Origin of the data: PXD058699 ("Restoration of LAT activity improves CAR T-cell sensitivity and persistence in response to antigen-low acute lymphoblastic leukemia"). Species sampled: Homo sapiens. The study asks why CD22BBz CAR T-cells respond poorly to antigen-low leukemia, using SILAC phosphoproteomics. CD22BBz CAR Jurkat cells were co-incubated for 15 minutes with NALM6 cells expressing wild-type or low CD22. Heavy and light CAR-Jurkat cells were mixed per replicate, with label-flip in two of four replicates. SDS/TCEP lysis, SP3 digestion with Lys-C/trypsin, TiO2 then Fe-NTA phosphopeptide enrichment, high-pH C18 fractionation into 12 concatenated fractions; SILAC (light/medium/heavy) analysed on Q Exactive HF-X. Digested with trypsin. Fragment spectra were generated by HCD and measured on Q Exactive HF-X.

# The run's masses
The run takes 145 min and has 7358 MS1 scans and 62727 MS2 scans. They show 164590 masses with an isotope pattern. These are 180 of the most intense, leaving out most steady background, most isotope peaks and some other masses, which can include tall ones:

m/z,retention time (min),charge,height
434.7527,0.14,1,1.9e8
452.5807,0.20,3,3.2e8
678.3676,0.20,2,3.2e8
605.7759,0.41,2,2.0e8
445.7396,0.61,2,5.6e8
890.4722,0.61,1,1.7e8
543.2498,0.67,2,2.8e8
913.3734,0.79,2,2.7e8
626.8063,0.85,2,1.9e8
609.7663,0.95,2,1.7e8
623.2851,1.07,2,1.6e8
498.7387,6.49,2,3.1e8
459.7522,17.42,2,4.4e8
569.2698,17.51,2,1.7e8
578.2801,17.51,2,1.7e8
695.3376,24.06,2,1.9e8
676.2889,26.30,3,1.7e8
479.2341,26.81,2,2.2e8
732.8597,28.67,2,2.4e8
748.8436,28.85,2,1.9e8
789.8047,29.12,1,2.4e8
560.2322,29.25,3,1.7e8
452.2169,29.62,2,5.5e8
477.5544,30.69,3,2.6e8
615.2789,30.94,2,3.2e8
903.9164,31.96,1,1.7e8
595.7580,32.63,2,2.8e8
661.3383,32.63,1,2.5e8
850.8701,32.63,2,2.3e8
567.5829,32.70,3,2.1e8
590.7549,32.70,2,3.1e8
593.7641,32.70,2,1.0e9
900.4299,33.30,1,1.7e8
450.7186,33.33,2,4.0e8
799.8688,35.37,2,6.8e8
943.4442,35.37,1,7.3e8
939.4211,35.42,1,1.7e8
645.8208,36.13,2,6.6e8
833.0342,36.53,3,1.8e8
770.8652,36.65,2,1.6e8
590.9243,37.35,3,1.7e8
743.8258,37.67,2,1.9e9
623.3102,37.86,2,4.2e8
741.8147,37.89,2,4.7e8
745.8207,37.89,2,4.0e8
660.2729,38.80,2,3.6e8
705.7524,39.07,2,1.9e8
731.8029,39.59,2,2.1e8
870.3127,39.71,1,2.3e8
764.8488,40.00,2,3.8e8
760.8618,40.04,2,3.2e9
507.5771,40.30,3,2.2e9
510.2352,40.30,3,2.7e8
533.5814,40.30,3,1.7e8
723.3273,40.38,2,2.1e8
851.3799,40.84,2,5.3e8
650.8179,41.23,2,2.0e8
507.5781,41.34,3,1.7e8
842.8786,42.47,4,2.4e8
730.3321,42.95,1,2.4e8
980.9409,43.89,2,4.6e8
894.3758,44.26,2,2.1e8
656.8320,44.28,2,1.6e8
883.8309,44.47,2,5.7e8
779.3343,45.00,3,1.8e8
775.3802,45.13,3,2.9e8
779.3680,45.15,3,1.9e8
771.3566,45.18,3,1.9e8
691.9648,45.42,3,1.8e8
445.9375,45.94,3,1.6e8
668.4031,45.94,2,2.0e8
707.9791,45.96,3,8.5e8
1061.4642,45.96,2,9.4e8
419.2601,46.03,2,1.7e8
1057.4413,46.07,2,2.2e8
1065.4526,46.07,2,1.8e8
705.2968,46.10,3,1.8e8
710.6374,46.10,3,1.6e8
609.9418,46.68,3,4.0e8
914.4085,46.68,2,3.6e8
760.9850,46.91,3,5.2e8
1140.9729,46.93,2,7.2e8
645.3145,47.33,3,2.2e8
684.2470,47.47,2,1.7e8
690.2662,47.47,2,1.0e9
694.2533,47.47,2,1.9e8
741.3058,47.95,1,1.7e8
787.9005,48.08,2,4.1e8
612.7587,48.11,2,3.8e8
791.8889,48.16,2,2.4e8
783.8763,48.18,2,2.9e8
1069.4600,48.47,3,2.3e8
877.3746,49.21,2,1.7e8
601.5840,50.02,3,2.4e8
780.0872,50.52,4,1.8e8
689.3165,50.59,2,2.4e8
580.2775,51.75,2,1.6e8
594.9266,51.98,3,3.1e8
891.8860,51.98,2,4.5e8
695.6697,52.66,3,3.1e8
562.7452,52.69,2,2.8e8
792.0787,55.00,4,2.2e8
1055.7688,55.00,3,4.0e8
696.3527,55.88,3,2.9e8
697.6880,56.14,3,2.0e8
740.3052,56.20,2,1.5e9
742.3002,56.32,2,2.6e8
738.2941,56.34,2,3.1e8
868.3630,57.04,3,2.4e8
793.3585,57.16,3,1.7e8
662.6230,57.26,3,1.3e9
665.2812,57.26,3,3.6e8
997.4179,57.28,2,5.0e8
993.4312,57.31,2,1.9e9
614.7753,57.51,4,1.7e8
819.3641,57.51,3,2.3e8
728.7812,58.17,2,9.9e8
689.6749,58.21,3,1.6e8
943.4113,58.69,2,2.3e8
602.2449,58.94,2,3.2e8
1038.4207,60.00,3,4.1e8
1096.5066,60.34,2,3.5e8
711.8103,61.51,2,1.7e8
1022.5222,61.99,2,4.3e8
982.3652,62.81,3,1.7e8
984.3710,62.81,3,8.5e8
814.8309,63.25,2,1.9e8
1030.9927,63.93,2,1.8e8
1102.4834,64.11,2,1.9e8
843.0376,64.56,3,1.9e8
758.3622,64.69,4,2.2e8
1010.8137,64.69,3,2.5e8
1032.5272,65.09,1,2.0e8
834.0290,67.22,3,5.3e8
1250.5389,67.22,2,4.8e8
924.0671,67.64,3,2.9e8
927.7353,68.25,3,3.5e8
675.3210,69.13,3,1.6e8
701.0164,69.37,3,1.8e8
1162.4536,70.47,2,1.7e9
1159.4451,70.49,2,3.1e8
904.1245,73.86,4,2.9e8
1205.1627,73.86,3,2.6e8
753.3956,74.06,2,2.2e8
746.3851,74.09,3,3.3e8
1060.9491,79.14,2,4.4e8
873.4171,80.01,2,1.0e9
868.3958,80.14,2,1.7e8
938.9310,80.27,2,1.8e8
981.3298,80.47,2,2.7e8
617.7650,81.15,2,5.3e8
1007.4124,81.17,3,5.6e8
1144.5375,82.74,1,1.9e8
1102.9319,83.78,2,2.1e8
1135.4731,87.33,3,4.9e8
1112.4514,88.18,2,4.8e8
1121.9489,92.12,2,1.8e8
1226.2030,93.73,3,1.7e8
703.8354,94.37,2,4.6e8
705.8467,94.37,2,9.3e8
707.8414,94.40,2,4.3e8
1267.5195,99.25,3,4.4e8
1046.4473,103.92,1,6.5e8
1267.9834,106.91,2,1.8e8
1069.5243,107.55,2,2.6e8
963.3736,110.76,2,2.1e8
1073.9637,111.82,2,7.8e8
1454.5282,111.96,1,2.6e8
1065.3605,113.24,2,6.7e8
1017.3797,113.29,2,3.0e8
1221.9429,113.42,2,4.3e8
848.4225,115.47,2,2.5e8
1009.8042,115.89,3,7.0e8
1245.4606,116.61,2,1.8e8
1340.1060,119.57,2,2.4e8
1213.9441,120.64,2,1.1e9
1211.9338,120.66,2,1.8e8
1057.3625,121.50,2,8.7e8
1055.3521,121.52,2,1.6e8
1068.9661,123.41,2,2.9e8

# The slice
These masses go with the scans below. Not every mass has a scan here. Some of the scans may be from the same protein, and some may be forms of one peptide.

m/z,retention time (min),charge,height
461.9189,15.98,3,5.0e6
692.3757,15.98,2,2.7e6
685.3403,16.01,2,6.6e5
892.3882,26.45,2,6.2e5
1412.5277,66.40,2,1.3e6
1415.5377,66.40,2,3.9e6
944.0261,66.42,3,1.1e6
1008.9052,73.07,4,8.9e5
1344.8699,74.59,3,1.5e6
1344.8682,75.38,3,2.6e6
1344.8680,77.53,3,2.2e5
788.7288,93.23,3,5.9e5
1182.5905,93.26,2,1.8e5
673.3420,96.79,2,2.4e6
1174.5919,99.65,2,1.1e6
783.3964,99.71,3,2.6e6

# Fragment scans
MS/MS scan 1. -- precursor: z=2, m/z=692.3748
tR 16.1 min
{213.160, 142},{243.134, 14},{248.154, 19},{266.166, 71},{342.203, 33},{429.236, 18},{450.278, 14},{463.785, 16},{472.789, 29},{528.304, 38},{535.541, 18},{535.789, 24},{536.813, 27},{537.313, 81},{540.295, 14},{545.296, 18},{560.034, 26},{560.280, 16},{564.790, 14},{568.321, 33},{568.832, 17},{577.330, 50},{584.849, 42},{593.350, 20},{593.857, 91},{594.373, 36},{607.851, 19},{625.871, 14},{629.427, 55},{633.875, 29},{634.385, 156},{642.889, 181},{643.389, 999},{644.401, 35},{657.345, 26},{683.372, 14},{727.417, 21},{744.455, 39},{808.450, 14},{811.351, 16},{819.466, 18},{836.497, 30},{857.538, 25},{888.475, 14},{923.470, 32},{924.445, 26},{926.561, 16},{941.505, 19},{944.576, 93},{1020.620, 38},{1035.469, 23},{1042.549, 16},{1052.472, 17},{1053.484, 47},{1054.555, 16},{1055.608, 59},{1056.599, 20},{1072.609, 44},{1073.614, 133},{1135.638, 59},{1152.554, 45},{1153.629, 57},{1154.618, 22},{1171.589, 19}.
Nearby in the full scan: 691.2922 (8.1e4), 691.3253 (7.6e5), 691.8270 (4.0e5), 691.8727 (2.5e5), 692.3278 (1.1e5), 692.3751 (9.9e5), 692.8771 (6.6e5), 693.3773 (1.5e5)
Ion assignments:
- 266.166: y2 +DK(+4)
- 1042.549: y8
- 1171.589: y9 +E
- 213.160: b2 +VL
- 342.203: b3 +E
- 429.236: b4 +S
- 657.345: b6 +LD
- 819.466: b7 +R(+6)
- 248.154: y2-H2O
- 629.427: y5-H3PO4
- 744.455: y6-H3PO4
- 857.538: y7-H3PO4
- 944.576: y8-H3PO4
- 472.789: y8-H3PO4^2
- 1073.614: y9-H3PO4
- 537.313: y9-H3PO4^2
- 593.857: y10-H3PO4^2
- 1020.620: b9-H3PO4
- 1135.638: b10-H3PO4
- 568.321: b10-H3PO4^2
- 643.389: parent-H3PO4^2
- 683.372: parent-H2O^2
- 243.134: internal-LE
Putative peptide: VLESLDR(+6)S(ph)K(+4)DK(+4)
Chance of being right: 0.99
Close rivals: none in contention
From: BRI3-binding protein (BRI3BP, Q8WY22)

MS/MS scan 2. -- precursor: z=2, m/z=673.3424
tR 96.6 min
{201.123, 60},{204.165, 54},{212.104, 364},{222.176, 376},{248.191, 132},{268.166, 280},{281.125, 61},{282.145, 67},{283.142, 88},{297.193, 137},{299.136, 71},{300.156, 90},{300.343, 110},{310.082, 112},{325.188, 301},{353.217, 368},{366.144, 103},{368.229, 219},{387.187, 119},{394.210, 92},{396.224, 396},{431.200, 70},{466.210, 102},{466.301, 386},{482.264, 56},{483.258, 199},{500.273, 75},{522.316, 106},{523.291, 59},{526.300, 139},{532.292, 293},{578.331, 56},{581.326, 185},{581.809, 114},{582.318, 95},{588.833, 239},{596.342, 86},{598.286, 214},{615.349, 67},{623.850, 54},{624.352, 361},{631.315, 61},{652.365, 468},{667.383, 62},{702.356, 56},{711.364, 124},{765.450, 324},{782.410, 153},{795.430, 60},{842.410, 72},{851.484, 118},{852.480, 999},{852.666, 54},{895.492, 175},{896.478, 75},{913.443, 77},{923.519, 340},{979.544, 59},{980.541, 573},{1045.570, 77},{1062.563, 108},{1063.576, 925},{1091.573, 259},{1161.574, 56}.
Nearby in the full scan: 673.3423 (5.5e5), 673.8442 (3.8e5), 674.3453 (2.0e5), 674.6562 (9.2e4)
Ion assignments:
- 222.176: y2 +AK(+4)
- 353.217: y3 +M
- 466.301: y4 +I
- 581.326: y5 +D
- 652.365: y6 +A
- 765.450: y7 +L
- 852.480: y8 +S
- 923.519: y9 +A
- 980.541: y10 +G
- 366.144: b3 +AIT(ph)
- 204.165: y2-H2O
- 482.264: y10-NH3^2
- 1063.576: y11-H3PO4
- 532.292: y11-H3PO4^2
- 588.833: y12-H3PO4^2
- 268.166: b3-H3PO4
- 325.188: b4-H3PO4
- 396.224: b5-H3PO4
- 483.258: b6-H3PO4
- 596.342: b7-H3PO4
- 667.383: b8-H3PO4
- 782.410: b9-H3PO4
- 895.492: b10-H3PO4
- 624.352: parent-H3PO4^2
- 201.123: internal-SL
- 300.156: internal-LAD
- 310.082: internal-T(ph)GA
- 387.187: internal-SLAD
- 431.200: internal-ADIM
Putative peptide: AIT(ph)GASLADIMAK(+4)
Chance of being right: 0.99
Close rivals: none in contention
From: Large ribosomal subunit protein eL24 (RPL24, P83731)

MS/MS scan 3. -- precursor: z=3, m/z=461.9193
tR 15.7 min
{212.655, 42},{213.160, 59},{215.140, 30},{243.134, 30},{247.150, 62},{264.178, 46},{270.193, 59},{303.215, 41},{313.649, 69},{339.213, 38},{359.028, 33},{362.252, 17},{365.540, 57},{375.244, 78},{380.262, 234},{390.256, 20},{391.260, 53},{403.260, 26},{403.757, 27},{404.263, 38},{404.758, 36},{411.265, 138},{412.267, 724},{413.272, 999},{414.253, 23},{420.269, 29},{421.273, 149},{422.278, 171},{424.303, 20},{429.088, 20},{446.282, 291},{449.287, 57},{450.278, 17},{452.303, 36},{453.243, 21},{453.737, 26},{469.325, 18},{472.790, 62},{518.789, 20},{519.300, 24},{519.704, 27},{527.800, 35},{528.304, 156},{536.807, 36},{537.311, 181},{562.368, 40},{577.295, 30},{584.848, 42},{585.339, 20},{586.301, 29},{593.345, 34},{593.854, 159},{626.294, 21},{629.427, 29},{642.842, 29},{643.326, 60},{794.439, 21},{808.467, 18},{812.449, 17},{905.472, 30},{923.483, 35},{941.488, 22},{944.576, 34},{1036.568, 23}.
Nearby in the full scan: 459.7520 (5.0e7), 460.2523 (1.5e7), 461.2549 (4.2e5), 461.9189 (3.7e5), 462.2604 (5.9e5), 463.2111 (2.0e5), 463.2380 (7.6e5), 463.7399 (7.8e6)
Ion assignments:
- 586.301: y9^2
- 642.842: y10^2 +L
- 213.160: b2 +VL
- 629.427: y5-H3PO4
- 944.576: y8-H3PO4
- 472.790: y8-H3PO4^2
- 537.311: y9-H3PO4^2
- 577.295: y9-H2O^2
- 593.854: y10-H3PO4^2
Putative peptide: VLESLDR(+6)S(ph)K(+4)DK(+4)
Chance of being right: 0.60
Close rivals: VLES(ph)LDR(+6)SK(+4)DK(+4) (prob. 0.20); something else (prob. 0.20)
Positional isomers that this scan does not fully resolve.
From: BRI3-binding protein (BRI3BP, Q8WY22)

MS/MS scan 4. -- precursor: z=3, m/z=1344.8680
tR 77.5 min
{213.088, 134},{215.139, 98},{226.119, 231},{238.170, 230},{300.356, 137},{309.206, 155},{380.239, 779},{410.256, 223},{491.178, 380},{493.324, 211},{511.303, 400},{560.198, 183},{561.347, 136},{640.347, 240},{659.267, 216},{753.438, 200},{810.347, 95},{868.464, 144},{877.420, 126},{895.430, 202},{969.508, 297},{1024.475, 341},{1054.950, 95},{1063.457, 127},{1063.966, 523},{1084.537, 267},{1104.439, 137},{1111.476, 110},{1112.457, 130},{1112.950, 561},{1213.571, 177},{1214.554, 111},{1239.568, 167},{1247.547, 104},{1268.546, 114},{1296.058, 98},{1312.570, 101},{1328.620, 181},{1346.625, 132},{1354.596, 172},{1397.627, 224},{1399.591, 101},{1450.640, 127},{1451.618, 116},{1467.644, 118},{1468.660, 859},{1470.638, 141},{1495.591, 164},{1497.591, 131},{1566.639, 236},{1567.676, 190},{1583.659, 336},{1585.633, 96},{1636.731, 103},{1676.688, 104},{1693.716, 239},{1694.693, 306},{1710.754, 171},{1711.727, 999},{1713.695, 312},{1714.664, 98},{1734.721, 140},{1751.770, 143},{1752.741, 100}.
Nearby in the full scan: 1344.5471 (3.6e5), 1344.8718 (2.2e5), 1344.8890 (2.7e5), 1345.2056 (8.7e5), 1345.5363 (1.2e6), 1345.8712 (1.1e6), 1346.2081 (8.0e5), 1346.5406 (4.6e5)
Ion assignments:
- 238.170: y2 +SK(+4)
- 309.206: y3 +A
- 410.256: y4 +T
- 511.303: y5 +T
- 640.347: y6 +E
- 753.438: y7 +L
- 868.464: y8 +D
- 969.508: y9 +T
- 1084.537: y10 +D
- 1213.571: y11 +E
- 1328.620: y12 +D
- 1495.591: y13 +S(ph)
- 1566.639: y14 +A
- 215.139: b2 +TI
- 1467.644: b13
- 1710.754: b15 +DQ
- 1397.627: y13-H3PO4
- 1468.660: y14-H3PO4
- 1734.721: y16-H3PO4
- 1112.950: y20-H3PO4^2
- 877.420: b8-NH3
- 1450.640: b13-NH3
- 1693.716: b15-NH3
- 491.178: internal-PDYD
Putative peptide: TINNQHSVESQDNDQPDYDS(ph)VAS(ph)DEDTDLETTASK(+4)
Chance of being right: 0.60
Close rivals: TINNQHSVESQDNDQPDY(ph)DSVAS(ph)DEDTDLETTASK(+4) (prob. 0.35)
Positional isomers that this scan does not fully resolve.
From: ARF GTPase-activating protein GIT2 (GIT2, Q14161)

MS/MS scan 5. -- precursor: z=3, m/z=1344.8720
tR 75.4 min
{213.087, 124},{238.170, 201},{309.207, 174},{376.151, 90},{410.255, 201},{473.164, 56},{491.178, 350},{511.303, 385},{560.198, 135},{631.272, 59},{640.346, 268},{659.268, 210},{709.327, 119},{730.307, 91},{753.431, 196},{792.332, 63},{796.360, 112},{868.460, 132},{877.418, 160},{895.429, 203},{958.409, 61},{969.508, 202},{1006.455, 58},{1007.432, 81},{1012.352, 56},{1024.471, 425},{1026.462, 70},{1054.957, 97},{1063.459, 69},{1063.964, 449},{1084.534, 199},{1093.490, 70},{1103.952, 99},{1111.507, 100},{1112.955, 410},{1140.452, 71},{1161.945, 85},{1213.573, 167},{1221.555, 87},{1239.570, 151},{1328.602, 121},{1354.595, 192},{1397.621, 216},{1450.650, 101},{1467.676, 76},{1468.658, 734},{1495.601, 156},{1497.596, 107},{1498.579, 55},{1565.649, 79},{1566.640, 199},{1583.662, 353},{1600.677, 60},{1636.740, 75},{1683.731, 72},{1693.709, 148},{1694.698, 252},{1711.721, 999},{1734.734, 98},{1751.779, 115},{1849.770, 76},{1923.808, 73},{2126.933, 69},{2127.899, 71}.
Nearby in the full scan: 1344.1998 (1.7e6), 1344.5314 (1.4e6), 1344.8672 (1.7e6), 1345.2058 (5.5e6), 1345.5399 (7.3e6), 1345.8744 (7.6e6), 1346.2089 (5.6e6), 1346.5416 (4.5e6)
Ion assignments:
- 238.170: y2 +SK(+4)
- 309.207: y3 +A
- 410.255: y4 +T
- 511.303: y5 +T
- 640.346: y6 +E
- 753.431: y7 +L
- 868.460: y8 +D
- 969.508: y9 +T
- 1084.534: y10 +D
- 1213.573: y11 +E
- 1328.602: y12 +D
- 1495.601: y13 +S(ph)
- 1566.640: y14 +A
- 1161.945: y20^2
- 1397.621: y13-H3PO4
- 1468.658: y14-H3PO4
- 1734.734: y16-H3PO4
- 1849.770: y17-H3PO4
- 1112.955: y20-H3PO4^2
- 877.418: b8-NH3
- 1006.455: b9-NH3
- 1093.490: b10-NH3
- 1221.555: b11-NH3
- 1565.649: b14-NH3
- 1693.709: b15-NH3
- 213.087: internal-PD
- 376.151: internal-PDY
- 473.164: internal-QDND
- 491.178: internal-PDYD
Putative peptide: TINNQHSVESQDNDQPDYDS(ph)VAS(ph)DEDTDLETTASK(+4)
Chance of being right: 0.85
Close rivals: something else (prob. 0.15)
From: ARF GTPase-activating protein GIT2 (GIT2, Q14161)

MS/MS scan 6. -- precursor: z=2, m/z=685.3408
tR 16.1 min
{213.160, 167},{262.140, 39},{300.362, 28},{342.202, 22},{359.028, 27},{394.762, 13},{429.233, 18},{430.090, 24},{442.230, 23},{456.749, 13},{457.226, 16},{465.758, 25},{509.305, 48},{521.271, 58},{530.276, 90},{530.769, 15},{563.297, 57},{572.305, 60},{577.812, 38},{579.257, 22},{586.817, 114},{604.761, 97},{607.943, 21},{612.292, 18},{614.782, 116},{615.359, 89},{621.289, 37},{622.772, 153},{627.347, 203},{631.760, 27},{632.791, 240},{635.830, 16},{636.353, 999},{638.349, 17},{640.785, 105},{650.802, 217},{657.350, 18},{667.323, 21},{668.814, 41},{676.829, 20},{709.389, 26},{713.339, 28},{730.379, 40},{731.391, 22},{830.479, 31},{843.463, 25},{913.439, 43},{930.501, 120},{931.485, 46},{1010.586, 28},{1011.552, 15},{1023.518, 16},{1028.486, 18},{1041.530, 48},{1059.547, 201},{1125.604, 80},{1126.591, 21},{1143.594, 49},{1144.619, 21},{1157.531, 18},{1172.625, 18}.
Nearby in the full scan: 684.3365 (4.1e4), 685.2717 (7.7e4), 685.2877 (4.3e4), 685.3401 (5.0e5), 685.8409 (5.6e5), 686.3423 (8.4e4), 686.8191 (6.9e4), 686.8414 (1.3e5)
Against scan 1, the neutral mass is about 14.07 Da lighter. The peaks in common include scan 1's b2, b3, b4 and b6. Shifted by that mass: that scan's y8 to 1028.486, y9 to 1157.531.
Ion assignments:
- 262.140: y2 +DK
- 713.339: y5 +RS(ph)K
- 1028.486: y8 +SLD
- 1157.531: y9 +E
- 579.257: y9^2
- 213.160: b2 +VL
- 342.202: b3 +E
- 429.233: b4 +S
- 657.350: b6 +LD
- 612.292: b10^2
- 615.359: y5-H3PO4
- 730.379: y6-H3PO4
- 843.463: y7-H3PO4
- 930.501: y8-H3PO4
- 465.758: y8-H3PO4^2
- 1059.547: y9-H3PO4
- 530.276: y9-H3PO4^2
- 1172.625: y10-H3PO4
- 586.817: y10-H3PO4^2
- 1125.604: b10-H3PO4
- 563.297: b10-H3PO4^2
- 636.353: parent-H3PO4^2
- 676.829: parent-NH3^2
Putative peptide: VLESLDRS(ph)KDK
Chance of being right: 0.99
Close rivals: none in contention
From: BRI3-binding protein (BRI3BP, Q8WY22)

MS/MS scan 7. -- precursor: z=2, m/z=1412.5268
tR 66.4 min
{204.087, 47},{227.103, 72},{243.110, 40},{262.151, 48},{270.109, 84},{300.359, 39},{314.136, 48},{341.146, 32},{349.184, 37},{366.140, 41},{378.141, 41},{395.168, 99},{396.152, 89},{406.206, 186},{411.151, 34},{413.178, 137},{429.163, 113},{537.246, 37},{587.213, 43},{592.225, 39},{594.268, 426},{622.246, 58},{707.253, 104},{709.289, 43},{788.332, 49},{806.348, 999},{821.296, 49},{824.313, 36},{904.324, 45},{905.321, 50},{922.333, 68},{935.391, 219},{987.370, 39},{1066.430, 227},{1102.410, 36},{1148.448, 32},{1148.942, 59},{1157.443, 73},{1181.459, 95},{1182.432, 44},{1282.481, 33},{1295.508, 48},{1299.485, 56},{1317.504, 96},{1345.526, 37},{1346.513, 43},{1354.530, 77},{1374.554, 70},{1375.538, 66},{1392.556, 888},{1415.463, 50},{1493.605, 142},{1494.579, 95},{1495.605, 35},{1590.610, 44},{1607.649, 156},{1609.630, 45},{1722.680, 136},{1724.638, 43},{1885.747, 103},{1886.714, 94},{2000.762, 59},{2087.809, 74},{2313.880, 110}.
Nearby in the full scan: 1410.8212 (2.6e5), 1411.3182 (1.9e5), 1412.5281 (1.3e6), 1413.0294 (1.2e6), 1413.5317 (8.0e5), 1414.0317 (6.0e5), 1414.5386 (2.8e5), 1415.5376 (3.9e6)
Ion assignments:
- 262.151: y2 +SR
- 349.184: y3 +S
- 406.206: y4 +G
- 537.246: y5 +M
- 594.268: y6 +G
- 709.289: y7 +D
- 806.348: y8 +P
- 935.391: y9 +E
- 1066.430: y10 +M
- 1181.459: y11 +D
- 1295.508: y12 +N
- 1392.556: y13 +P
- 1493.605: y14 +T
- 1607.649: y15 +N
- 1722.680: y16 +D
- 1885.747: y17 +Y
- 2000.762: y18 +D
- 2087.809: y19 +S
- 2313.880: y21 +PE
- 1157.443: y21^2
- 243.110: b2 +QN
- 788.332: y8-H2O
- 1374.554: y13-H2O
- 1375.538: y13-NH3
- 1590.610: y15-NH3
- 1148.448: y21-H2O^2
- 1148.942: y21-NH3^2
- 1282.481: y23-H2O^2
- 413.178: b4-H3PO4
- 1415.463: b12-NH3
- 227.103: internal-PE
- 270.109: internal-PDG
- 314.136: internal-PES
- 429.163: internal-PESD
- 587.213: internal-PNDME
- 592.225: internal-PESDY
- 707.253: internal-PESDYD
Putative peptide: QNST(ph)PESDYDNTPNDMEPDGMGSSR
Chance of being right: 0.50
Close rivals: QNS(ph)TPESDYDNTPNDMEPDGMGSSR (prob. 0.45)
Positional isomers that this scan does not fully resolve.
From: ARF GTPase-activating protein GIT2 (GIT2, Q14161)

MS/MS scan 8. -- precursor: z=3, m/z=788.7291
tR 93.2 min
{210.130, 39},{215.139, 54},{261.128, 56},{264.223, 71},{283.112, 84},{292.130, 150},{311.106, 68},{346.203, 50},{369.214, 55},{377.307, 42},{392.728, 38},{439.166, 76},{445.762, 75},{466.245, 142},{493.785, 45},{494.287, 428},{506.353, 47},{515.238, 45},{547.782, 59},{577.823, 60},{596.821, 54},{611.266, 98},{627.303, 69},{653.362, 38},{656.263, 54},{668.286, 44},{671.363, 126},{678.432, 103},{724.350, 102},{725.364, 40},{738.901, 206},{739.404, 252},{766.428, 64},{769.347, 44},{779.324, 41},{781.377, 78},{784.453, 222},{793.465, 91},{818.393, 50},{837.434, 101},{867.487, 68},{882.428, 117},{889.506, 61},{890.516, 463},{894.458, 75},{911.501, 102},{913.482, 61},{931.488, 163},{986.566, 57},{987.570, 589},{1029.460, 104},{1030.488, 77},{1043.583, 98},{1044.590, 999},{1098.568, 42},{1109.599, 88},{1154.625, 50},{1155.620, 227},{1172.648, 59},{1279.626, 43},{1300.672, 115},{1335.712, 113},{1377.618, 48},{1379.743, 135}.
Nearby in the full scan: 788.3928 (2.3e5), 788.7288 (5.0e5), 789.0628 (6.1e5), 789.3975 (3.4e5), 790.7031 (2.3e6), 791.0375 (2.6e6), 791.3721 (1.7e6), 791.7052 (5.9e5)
Ion assignments:
- 264.223: y2 +IK(+4)
- 377.307: y3 +I
- 506.353: y4 +E
- 678.432: y6 +TA
- 793.465: y7 +D
- 890.516: y8 +P
- 445.762: y8^2
- 987.570: y9 +P
- 494.287: y9^2
- 1044.590: y10 +G
- 1172.648: y11 +Q
- 1335.712: y12 +Y
- 656.263: b6
- 769.347: b7 +L
- 882.428: b8 +L
- 1029.460: b9 +M(ox)
- 515.238: b9^2
- 1377.618: b12 +YQG
- 1154.625: y11-H2O
- 1155.620: y11-NH3
- 577.823: y11-H2O^2
- 346.203: b4-H3PO4
- 671.363: b7-H3PO4
- 784.453: b8-H3PO4
- 392.728: b8-H3PO4^2
- 931.488: b9-H3PO4
- 466.245: b9-H3PO4^2
- 547.782: b10-H3PO4^2
- 1279.626: b12-H3PO4
- 261.128: internal-LM(ox)
- 283.112: internal-M(ox)Y-CO
- 292.130: internal-YQ
- 311.106: internal-M(ox)Y
- 439.166: internal-M(ox)YQ
- 611.266: internal-PPDTAE
- 627.303: internal-PDTAEI
Putative peptide: GSK(+4)S(ph)PDLLM(ox)YQGPPDTAEIIK(+4)
Chance of being right: 0.85
Close rivals: GS(ph)K(+4)SPDLLM(ox)YQGPPDTAEIIK(+4) (prob. 0.10)
Positional isomers that this scan does not fully resolve.
From: Alpha-ketoglutarate dehydrogenase component 4 (KGD4, P82909)

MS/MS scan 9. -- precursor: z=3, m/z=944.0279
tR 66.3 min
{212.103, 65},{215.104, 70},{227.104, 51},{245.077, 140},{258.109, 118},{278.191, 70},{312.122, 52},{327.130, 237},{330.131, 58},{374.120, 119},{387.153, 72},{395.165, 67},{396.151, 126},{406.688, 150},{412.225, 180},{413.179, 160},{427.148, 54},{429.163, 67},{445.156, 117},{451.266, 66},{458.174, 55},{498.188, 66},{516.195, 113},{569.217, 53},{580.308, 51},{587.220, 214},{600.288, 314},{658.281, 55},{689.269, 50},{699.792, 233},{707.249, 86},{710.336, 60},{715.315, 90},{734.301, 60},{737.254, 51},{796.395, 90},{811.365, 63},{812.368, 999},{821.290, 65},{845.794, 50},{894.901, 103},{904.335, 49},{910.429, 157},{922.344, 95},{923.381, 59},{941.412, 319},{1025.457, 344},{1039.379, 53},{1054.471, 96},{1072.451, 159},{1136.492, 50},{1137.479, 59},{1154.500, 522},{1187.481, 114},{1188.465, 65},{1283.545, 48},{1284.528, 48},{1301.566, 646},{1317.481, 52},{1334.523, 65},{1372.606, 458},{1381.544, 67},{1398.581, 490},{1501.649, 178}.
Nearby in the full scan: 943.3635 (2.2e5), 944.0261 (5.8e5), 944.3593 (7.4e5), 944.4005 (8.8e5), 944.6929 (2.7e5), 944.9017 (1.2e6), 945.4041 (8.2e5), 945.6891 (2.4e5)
Ion assignments:
- 412.225: y4
- 600.288: y6 +GM
- 715.315: y7 +D
- 812.368: y8 +P
- 406.688: y8^2
- 941.412: y9 +E
- 1072.451: y10 +M
- 1187.481: y11 +D
- 1398.581: y13 +PN
- 699.792: y13^2
- 737.254: b6
- 1381.544: y13-NH3
- 413.179: b4-H3PO4
- 1334.523: b12-H3PO4
- 327.130: internal-PND
- 429.163: internal-PESD
- 458.174: internal-PNDM
- 707.249: internal-PESDYD
Putative peptide: QNST(ph)PESDYDNTPNDMEPDGMGSSR(+6)
Chance of being right: 0.55
Close rivals: QNS(ph)TPESDYDNTPNDMEPDGMGSSR(+6) (prob. 0.30); something else (prob. 0.15)
Positional isomers that this scan does not fully resolve.
From: ARF GTPase-activating protein GIT2 (GIT2, Q14161)

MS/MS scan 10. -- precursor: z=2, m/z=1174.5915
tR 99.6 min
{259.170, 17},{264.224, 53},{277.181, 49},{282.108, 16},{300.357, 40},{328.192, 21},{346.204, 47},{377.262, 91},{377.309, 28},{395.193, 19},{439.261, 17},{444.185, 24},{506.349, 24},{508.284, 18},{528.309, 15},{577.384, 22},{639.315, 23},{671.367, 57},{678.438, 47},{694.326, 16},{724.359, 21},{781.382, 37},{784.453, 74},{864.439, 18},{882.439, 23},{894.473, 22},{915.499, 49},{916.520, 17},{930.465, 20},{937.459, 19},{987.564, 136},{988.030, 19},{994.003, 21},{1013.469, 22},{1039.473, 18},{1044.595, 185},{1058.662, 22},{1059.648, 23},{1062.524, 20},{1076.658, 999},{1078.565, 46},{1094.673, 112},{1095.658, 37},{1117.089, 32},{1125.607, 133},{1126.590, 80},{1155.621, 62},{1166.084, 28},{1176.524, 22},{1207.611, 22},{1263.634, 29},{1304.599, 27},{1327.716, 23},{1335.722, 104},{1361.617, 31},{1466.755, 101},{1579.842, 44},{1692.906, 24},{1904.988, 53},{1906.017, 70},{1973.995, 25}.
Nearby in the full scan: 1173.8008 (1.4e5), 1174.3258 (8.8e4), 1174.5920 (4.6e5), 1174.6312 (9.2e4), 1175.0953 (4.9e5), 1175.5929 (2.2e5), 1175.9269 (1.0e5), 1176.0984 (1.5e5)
Compared with scan 8, the neutral mass is about 16.00 Da lighter. The peaks in common include that scan's b8, y2, y3, y4, y6, y9, y10 and y12. Moved by the same mass: scan 8's b9 to 1013.469, b12 to 1361.617.
Ion assignments:
- 264.224: y2 +IK(+4)
- 377.309: y3 +I
- 506.349: y4 +E
- 577.384: y5 +A
- 678.438: y6 +T
- 987.564: y9 +PPD
- 1044.595: y10 +G
- 1335.722: y12 +YQ
- 1466.755: y13 +M
- 1579.842: y14 +L
- 1692.906: y15 +L
- 1904.988: y17 +PD
- 277.181: b3 +GSK(+4)
- 444.185: b4 +S(ph)
- 882.439: b8
- 1013.469: b9 +M
- 1176.524: b10 +Y
- 1304.599: b11 +Q
- 1361.617: b12 +G
- 1155.621: y11-NH3
- 1973.995: y18-H3PO4
- 259.170: b3-H2O
- 346.204: b4-H3PO4
- 671.367: b7-H3PO4
- 784.453: b8-H3PO4
- 915.499: b9-H3PO4
- 1078.565: b10-H3PO4
- 1263.634: b12-H3PO4
- 937.459: b18-H3PO4^2
- 994.003: b19-H3PO4^2
- 1125.607: parent-H3PO4^2
- 1166.084: parent-NH3^2
Putative peptide: GSK(+4)S(ph)PDLLMYQGPPDTAEIIK(+4)
Chance of being right: 0.98
Close rivals: none in contention
From: Alpha-ketoglutarate dehydrogenase component 4 (KGD4, P82909)

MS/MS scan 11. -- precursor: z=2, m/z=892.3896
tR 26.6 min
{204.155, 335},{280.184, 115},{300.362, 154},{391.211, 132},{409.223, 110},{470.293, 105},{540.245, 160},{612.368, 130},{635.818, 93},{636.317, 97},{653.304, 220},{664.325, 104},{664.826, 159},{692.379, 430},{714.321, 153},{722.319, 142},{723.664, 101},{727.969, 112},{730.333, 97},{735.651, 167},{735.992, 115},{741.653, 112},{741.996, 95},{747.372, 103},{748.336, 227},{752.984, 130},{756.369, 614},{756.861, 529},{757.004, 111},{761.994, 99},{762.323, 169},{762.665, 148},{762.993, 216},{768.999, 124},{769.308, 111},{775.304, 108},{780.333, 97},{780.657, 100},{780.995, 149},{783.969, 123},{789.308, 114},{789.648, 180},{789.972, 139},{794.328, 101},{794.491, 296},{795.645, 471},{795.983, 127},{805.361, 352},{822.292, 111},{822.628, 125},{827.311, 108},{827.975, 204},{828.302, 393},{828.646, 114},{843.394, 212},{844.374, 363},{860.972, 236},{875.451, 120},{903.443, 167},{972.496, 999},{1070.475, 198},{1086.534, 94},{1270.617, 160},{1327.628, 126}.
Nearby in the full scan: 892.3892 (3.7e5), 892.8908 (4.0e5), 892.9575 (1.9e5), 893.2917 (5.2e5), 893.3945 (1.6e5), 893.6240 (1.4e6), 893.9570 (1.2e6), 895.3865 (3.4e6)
Ion assignments:
- 280.184: y2 +EK(+4)
- 409.223: y3 +E
- 692.379: y6 +PSV
- 1070.475: y9 +PS(ph)N
- 805.361: y15^2
- 391.211: y3-H2O
- 875.451: y8-H3PO4
- 972.496: y9-H3PO4
- 1086.534: y10-H3PO4
- 1270.617: y12-H3PO4
- 635.818: y12-H3PO4^2
- 664.325: y13-H3PO4^2
- 756.369: y15-H3PO4^2
- 794.328: b9-NH3
- 843.394: parent-H3PO4^2
- 540.245: internal-PSGPSN
- 636.317: y12-H3PO4^2 iso1
- 664.826: y13-H3PO4^2 iso1
Putative peptide: SSPSGPSNPS(ph)NPSVEEK(+4)
Chance of being right: 0.98
Close rivals: none in contention
From: BRI3-binding protein (BRI3BP, Q8WY22)

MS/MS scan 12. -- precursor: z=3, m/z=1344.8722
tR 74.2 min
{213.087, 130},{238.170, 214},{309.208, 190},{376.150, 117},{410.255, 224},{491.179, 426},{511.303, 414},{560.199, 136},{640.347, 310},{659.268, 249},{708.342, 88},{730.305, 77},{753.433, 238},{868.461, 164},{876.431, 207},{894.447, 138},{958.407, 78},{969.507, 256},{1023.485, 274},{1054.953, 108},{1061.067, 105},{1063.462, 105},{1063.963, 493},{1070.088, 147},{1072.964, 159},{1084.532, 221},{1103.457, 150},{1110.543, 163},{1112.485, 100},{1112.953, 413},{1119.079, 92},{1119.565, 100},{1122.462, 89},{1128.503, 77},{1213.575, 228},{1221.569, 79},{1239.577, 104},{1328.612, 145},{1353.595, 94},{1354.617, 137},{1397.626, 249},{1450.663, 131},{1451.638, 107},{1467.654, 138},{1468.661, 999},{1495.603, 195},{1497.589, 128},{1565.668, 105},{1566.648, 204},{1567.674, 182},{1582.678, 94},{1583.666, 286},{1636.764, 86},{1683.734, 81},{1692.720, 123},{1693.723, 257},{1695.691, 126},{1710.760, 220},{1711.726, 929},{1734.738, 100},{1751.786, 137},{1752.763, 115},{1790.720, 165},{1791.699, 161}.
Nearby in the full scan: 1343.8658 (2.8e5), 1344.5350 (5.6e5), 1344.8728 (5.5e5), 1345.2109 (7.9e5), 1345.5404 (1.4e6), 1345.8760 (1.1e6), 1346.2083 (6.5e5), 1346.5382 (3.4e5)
Same precursor as scan 5. Shared peaks include scan 5's y7, y8, y9, y10, y11, y12, y13 and y14.
Ion assignments:
- 238.170: y2 +SK(+4)
- 309.208: y3 +A
- 410.255: y4 +T
- 511.303: y5 +T
- 640.347: y6 +E
- 753.433: y7 +L
- 868.461: y8 +D
- 969.507: y9 +T
- 1084.532: y10 +D
- 1213.575: y11 +E
- 1328.612: y12 +D
- 1495.603: y13 +S(ph)
- 1566.648: y14 +A
- 708.342: b6
- 894.447: b8 +SV
- 1023.485: b9 +E
- 1353.595: b12 +SQD
- 1467.654: b13 +N
- 1582.678: b14 +D
- 1397.626: y13-H3PO4
- 1468.661: y14-H3PO4
- 1734.738: y16-H3PO4
- 1112.953: y20-H3PO4^2
- 876.431: b8-H2O
- 1565.668: b14-NH3
- 1692.720: b15-H2O
- 1693.723: b15-NH3
- 213.087: internal-PD
- 376.150: internal-PDY
- 491.179: internal-PDYD
Putative peptide: TINNQHSVESQDNDQPDYDS(ph)VAS(ph)DEDTDLETTASK(+4)
Chance of being right: 0.85
Close rivals: TINNQHSVESQDNDQPDY(ph)DSVAS(ph)DEDTDLETTASK(+4) (prob. 0.10)
Positional isomers that this scan does not fully resolve.
From: ARF GTPase-activating protein GIT2 (GIT2, Q14161)

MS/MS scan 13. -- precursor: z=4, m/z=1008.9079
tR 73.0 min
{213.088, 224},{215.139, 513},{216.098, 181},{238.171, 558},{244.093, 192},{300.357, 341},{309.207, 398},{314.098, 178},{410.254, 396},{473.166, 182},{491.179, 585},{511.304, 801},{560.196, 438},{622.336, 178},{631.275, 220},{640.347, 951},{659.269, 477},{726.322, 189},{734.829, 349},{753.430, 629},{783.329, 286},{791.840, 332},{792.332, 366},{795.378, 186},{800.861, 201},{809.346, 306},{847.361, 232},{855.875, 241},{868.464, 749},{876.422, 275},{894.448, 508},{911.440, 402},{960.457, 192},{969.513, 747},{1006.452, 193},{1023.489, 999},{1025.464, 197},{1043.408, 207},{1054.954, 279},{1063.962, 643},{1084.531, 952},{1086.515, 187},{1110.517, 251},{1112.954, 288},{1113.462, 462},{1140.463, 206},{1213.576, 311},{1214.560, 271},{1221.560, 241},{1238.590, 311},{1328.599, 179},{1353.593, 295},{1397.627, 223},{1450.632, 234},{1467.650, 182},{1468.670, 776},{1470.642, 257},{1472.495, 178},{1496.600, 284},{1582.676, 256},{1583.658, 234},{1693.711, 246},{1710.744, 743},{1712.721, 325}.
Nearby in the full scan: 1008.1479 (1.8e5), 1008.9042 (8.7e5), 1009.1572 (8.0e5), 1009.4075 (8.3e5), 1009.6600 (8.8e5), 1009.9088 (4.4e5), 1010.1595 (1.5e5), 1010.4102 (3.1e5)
Same neutral mass as scan 12, in a different charge state. Shared peaks include scan 12's y5, y6, y7, y8, y9, y10, y11 and y12.
Ion assignments:
- 238.171: y2 +SK(+4)
- 309.207: y3 +A
- 410.254: y4 +T
- 511.304: y5 +T
- 640.347: y6 +E
- 753.430: y7 +L
- 868.464: y8 +D
- 969.513: y9 +T
- 1084.531: y10 +D
- 1213.576: y11 +E
- 1328.599: y12 +D
- 215.139: b2 +TI
- 795.378: b7
- 894.448: b8 +V
- 1023.489: b9 +E
- 1110.517: b10 +S
- 1238.590: b11 +Q
- 1353.593: b12 +D
- 1467.650: b13 +N
- 1582.676: b14 +D
- 791.840: b14^2
- 1710.744: b15 +Q
- 855.875: b15^2
- 622.336: y6-H2O
- 1397.627: y13-H3PO4
- 1468.670: y14-H3PO4
- 734.829: y14-H3PO4^2
- 1112.954: y20-H3PO4^2
- 876.422: b8-H2O
- 1006.452: b9-NH3
- 1221.560: b11-NH3
- 1450.632: b13-NH3
- 783.329: b14-NH3^2
- 1693.711: b15-NH3
- 847.361: b15-NH3^2
- 213.088: internal-PD
- 216.098: internal-SQ
- 244.093: internal-QD
- 473.166: internal-QDND
- 491.179: internal-PDYD
- 1113.462: y20-H3PO4^2 iso1
Putative peptide: TINNQHSVESQDNDQPDYDS(ph)VAS(ph)DEDTDLETTASK(+4)
Chance of being right: 0.70
Close rivals: TINNQHSVESQDNDQPDY(ph)DSVAS(ph)DEDTDLETTASK(+4) (prob. 0.25)
Positional isomers that this scan does not fully resolve.
From: ARF GTPase-activating protein GIT2 (GIT2, Q14161)

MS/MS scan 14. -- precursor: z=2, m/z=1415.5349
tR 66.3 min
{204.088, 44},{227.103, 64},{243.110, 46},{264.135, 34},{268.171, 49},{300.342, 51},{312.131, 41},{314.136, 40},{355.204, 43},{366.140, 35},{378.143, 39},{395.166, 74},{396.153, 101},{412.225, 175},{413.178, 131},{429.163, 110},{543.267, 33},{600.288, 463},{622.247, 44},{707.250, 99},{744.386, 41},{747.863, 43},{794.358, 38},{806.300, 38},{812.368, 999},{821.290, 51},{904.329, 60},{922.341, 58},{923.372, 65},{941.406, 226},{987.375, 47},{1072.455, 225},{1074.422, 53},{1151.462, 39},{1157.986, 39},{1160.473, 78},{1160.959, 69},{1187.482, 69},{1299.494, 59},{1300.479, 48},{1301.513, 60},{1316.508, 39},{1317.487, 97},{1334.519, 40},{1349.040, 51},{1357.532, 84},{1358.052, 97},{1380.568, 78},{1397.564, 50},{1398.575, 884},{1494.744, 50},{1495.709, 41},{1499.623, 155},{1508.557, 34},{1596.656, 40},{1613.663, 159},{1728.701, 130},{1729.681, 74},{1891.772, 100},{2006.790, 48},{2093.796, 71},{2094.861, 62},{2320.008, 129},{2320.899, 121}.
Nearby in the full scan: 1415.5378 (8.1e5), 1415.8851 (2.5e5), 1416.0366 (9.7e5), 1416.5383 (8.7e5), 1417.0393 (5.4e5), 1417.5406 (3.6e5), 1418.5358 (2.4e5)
Ion assignments:
- 268.171: y2 +SR(+6)
- 355.204: y3 +S
- 412.225: y4 +G
- 543.267: y5 +M
- 600.288: y6 +G
- 812.368: y8 +PD
- 941.406: y9 +E
- 1072.455: y10 +M
- 1187.482: y11 +D
- 1301.513: y12 +N
- 1398.575: y13 +P
- 1499.623: y14 +T
- 1613.663: y15 +N
- 1728.701: y16 +D
- 1891.772: y17 +Y
- 2006.790: y18 +D
- 2093.796: y19 +S
- 1160.473: y21^2 +PE
- 243.110: b2 +QN
- 794.358: y8-H2O
- 1380.568: y13-H2O
- 1596.656: y15-NH3
- 1151.462: y21-H2O^2
- 312.131: b3-H3PO4
- 413.178: b4-H3PO4
- 1334.519: b12-H3PO4
- 2320.899: b21-H3PO4
- 227.103: internal-PE
- 314.136: internal-PES
- 429.163: internal-PESD
- 707.250: internal-PESDYD
Putative peptide: QNS(ph)TPESDYDNTPNDMEPDGMGSSR(+6)
Chance of being right: 0.50
Close rivals: QNST(ph)PESDYDNTPNDMEPDGMGSSR(+6) (prob. 0.45)
Positional isomers that this scan does not fully resolve.
From: ARF GTPase-activating protein GIT2 (GIT2, Q14161)

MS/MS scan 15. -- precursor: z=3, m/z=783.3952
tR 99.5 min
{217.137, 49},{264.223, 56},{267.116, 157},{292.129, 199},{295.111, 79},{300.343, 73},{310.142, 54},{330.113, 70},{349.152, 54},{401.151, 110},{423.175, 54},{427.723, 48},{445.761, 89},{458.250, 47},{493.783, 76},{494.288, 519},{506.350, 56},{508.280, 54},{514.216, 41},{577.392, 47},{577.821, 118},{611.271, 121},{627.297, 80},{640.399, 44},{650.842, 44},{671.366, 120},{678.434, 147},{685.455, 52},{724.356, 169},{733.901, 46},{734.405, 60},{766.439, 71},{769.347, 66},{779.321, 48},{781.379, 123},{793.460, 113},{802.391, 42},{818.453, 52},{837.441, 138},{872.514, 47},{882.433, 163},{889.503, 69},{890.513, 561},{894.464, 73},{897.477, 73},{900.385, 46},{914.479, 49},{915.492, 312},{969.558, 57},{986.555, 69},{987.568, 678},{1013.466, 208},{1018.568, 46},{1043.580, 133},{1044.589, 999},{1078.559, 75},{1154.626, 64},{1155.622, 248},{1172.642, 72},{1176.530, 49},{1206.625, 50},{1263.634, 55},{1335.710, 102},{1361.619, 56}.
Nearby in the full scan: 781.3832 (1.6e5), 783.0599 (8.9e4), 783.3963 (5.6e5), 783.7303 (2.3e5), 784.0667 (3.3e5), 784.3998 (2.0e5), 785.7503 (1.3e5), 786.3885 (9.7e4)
The same neutral mass as scan 10, at another charge and at about the same time. Recurring here: scan 10's b12, y2, y4, y5, y6, y9, y10 and y12.
Ion assignments:
- 264.223: y2 +IK(+4)
- 506.350: y4 +EI
- 577.392: y5 +A
- 678.434: y6 +T
- 793.460: y7 +D
- 890.513: y8 +P
- 445.761: y8^2
- 987.568: y9 +P
- 494.288: y9^2
- 1044.589: y10 +G
- 1172.642: y11 +Q
- 1335.710: y12 +Y
- 769.347: b7
- 882.433: b8 +L
- 1013.466: b9 +M
- 1176.530: b10 +Y
- 1361.619: b12 +QG
- 872.514: y8-H2O
- 969.558: y9-H2O
- 1154.626: y11-H2O
- 1155.622: y11-NH3
- 577.821: y11-H2O^2
- 671.366: b7-H3PO4
- 915.492: b9-H3PO4
- 458.250: b9-H3PO4^2
- 1078.559: b10-H3PO4
- 1206.625: b11-H3PO4
- 1263.634: b12-H3PO4
- 267.116: internal-MY-CO
- 292.129: internal-YQ
- 295.111: internal-MY
- 310.142: internal-PPD
- 349.152: internal-YQG
- 514.216: internal-PDTAE
- 611.271: internal-PPDTAE
- 627.297: internal-PDTAEI
Putative peptide: GSK(+4)S(ph)PDLLMYQGPPDTAEIIK(+4)
Chance of being right: 0.85
Close rivals: GS(ph)K(+4)SPDLLMYQGPPDTAEIIK(+4) (prob. 0.15)
Positional isomers that this scan does not fully resolve.
From: Alpha-ketoglutarate dehydrogenase component 4 (KGD4, P82909)

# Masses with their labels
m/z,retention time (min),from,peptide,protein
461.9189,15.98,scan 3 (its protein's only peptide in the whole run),VLESLDR(+6)S(ph)K(+4)DK(+4) (site uncertain),BRI3BP (rests on one peptide)
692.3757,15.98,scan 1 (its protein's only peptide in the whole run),VLESLDR(+6)S(ph)K(+4)DK(+4),BRI3BP (rests on one peptide)
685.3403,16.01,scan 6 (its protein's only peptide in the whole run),VLESLDRS(ph)KDK,BRI3BP (rests on one peptide)
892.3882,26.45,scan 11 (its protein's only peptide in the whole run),SSPSGPSNPS(ph)NPSVEEK(+4),BRI3BP (rests on one peptide)
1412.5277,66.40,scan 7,QNST(ph)PESDYDNTPNDMEPDGMGSSR (site uncertain),GIT2
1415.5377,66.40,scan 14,QNS(ph)TPESDYDNTPNDMEPDGMGSSR(+6) (site uncertain),GIT2
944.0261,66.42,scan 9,QNST(ph)PESDYDNTPNDMEPDGMGSSR(+6) (site uncertain),GIT2
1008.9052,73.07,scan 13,TINNQHSVESQDNDQPDYDS(ph)VAS(ph)DEDTDLETTASK(+4) (site uncertain),GIT2
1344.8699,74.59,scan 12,TINNQHSVESQDNDQPDYDS(ph)VAS(ph)DEDTDLETTASK(+4) (site uncertain),GIT2
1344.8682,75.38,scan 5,TINNQHSVESQDNDQPDYDS(ph)VAS(ph)DEDTDLETTASK(+4),GIT2
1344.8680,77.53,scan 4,TINNQHSVESQDNDQPDYDS(ph)VAS(ph)DEDTDLETTASK(+4) (site uncertain),GIT2
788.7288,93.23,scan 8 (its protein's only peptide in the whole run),GSK(+4)S(ph)PDLLM(ox)YQGPPDTAEIIK(+4) (site uncertain),KGD4 (rests on one peptide)
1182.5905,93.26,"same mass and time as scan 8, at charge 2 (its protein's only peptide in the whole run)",GSK(+4)S(ph)PDLLM(ox)YQGPPDTAEIIK(+4) (site uncertain),KGD4 (rests on one peptide)
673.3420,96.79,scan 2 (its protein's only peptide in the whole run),AIT(ph)GASLADIMAK(+4),RPL24 (rests on one peptide)
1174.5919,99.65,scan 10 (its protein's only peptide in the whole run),GSK(+4)S(ph)PDLLMYQGPPDTAEIIK(+4),KGD4 (rests on one peptide)
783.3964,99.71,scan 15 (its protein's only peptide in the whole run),GSK(+4)S(ph)PDLLMYQGPPDTAEIIK(+4) (site uncertain),KGD4 (rests on one peptide)

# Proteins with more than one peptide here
- Scans 1, 3, 6 and 11: 2 peptides of BRI3-binding protein (BRI3BP, Q8WY22). These scans cover residues 207-223 and 241-251 of its 251 residues.
- Scans 4, 5, 7, 9, 12, 13 and 14: 2 peptides of ARF GTPase-activating protein GIT2 (GIT2, Q14161). These scans cover residues 375-409 and 584-608 of its 759 residues.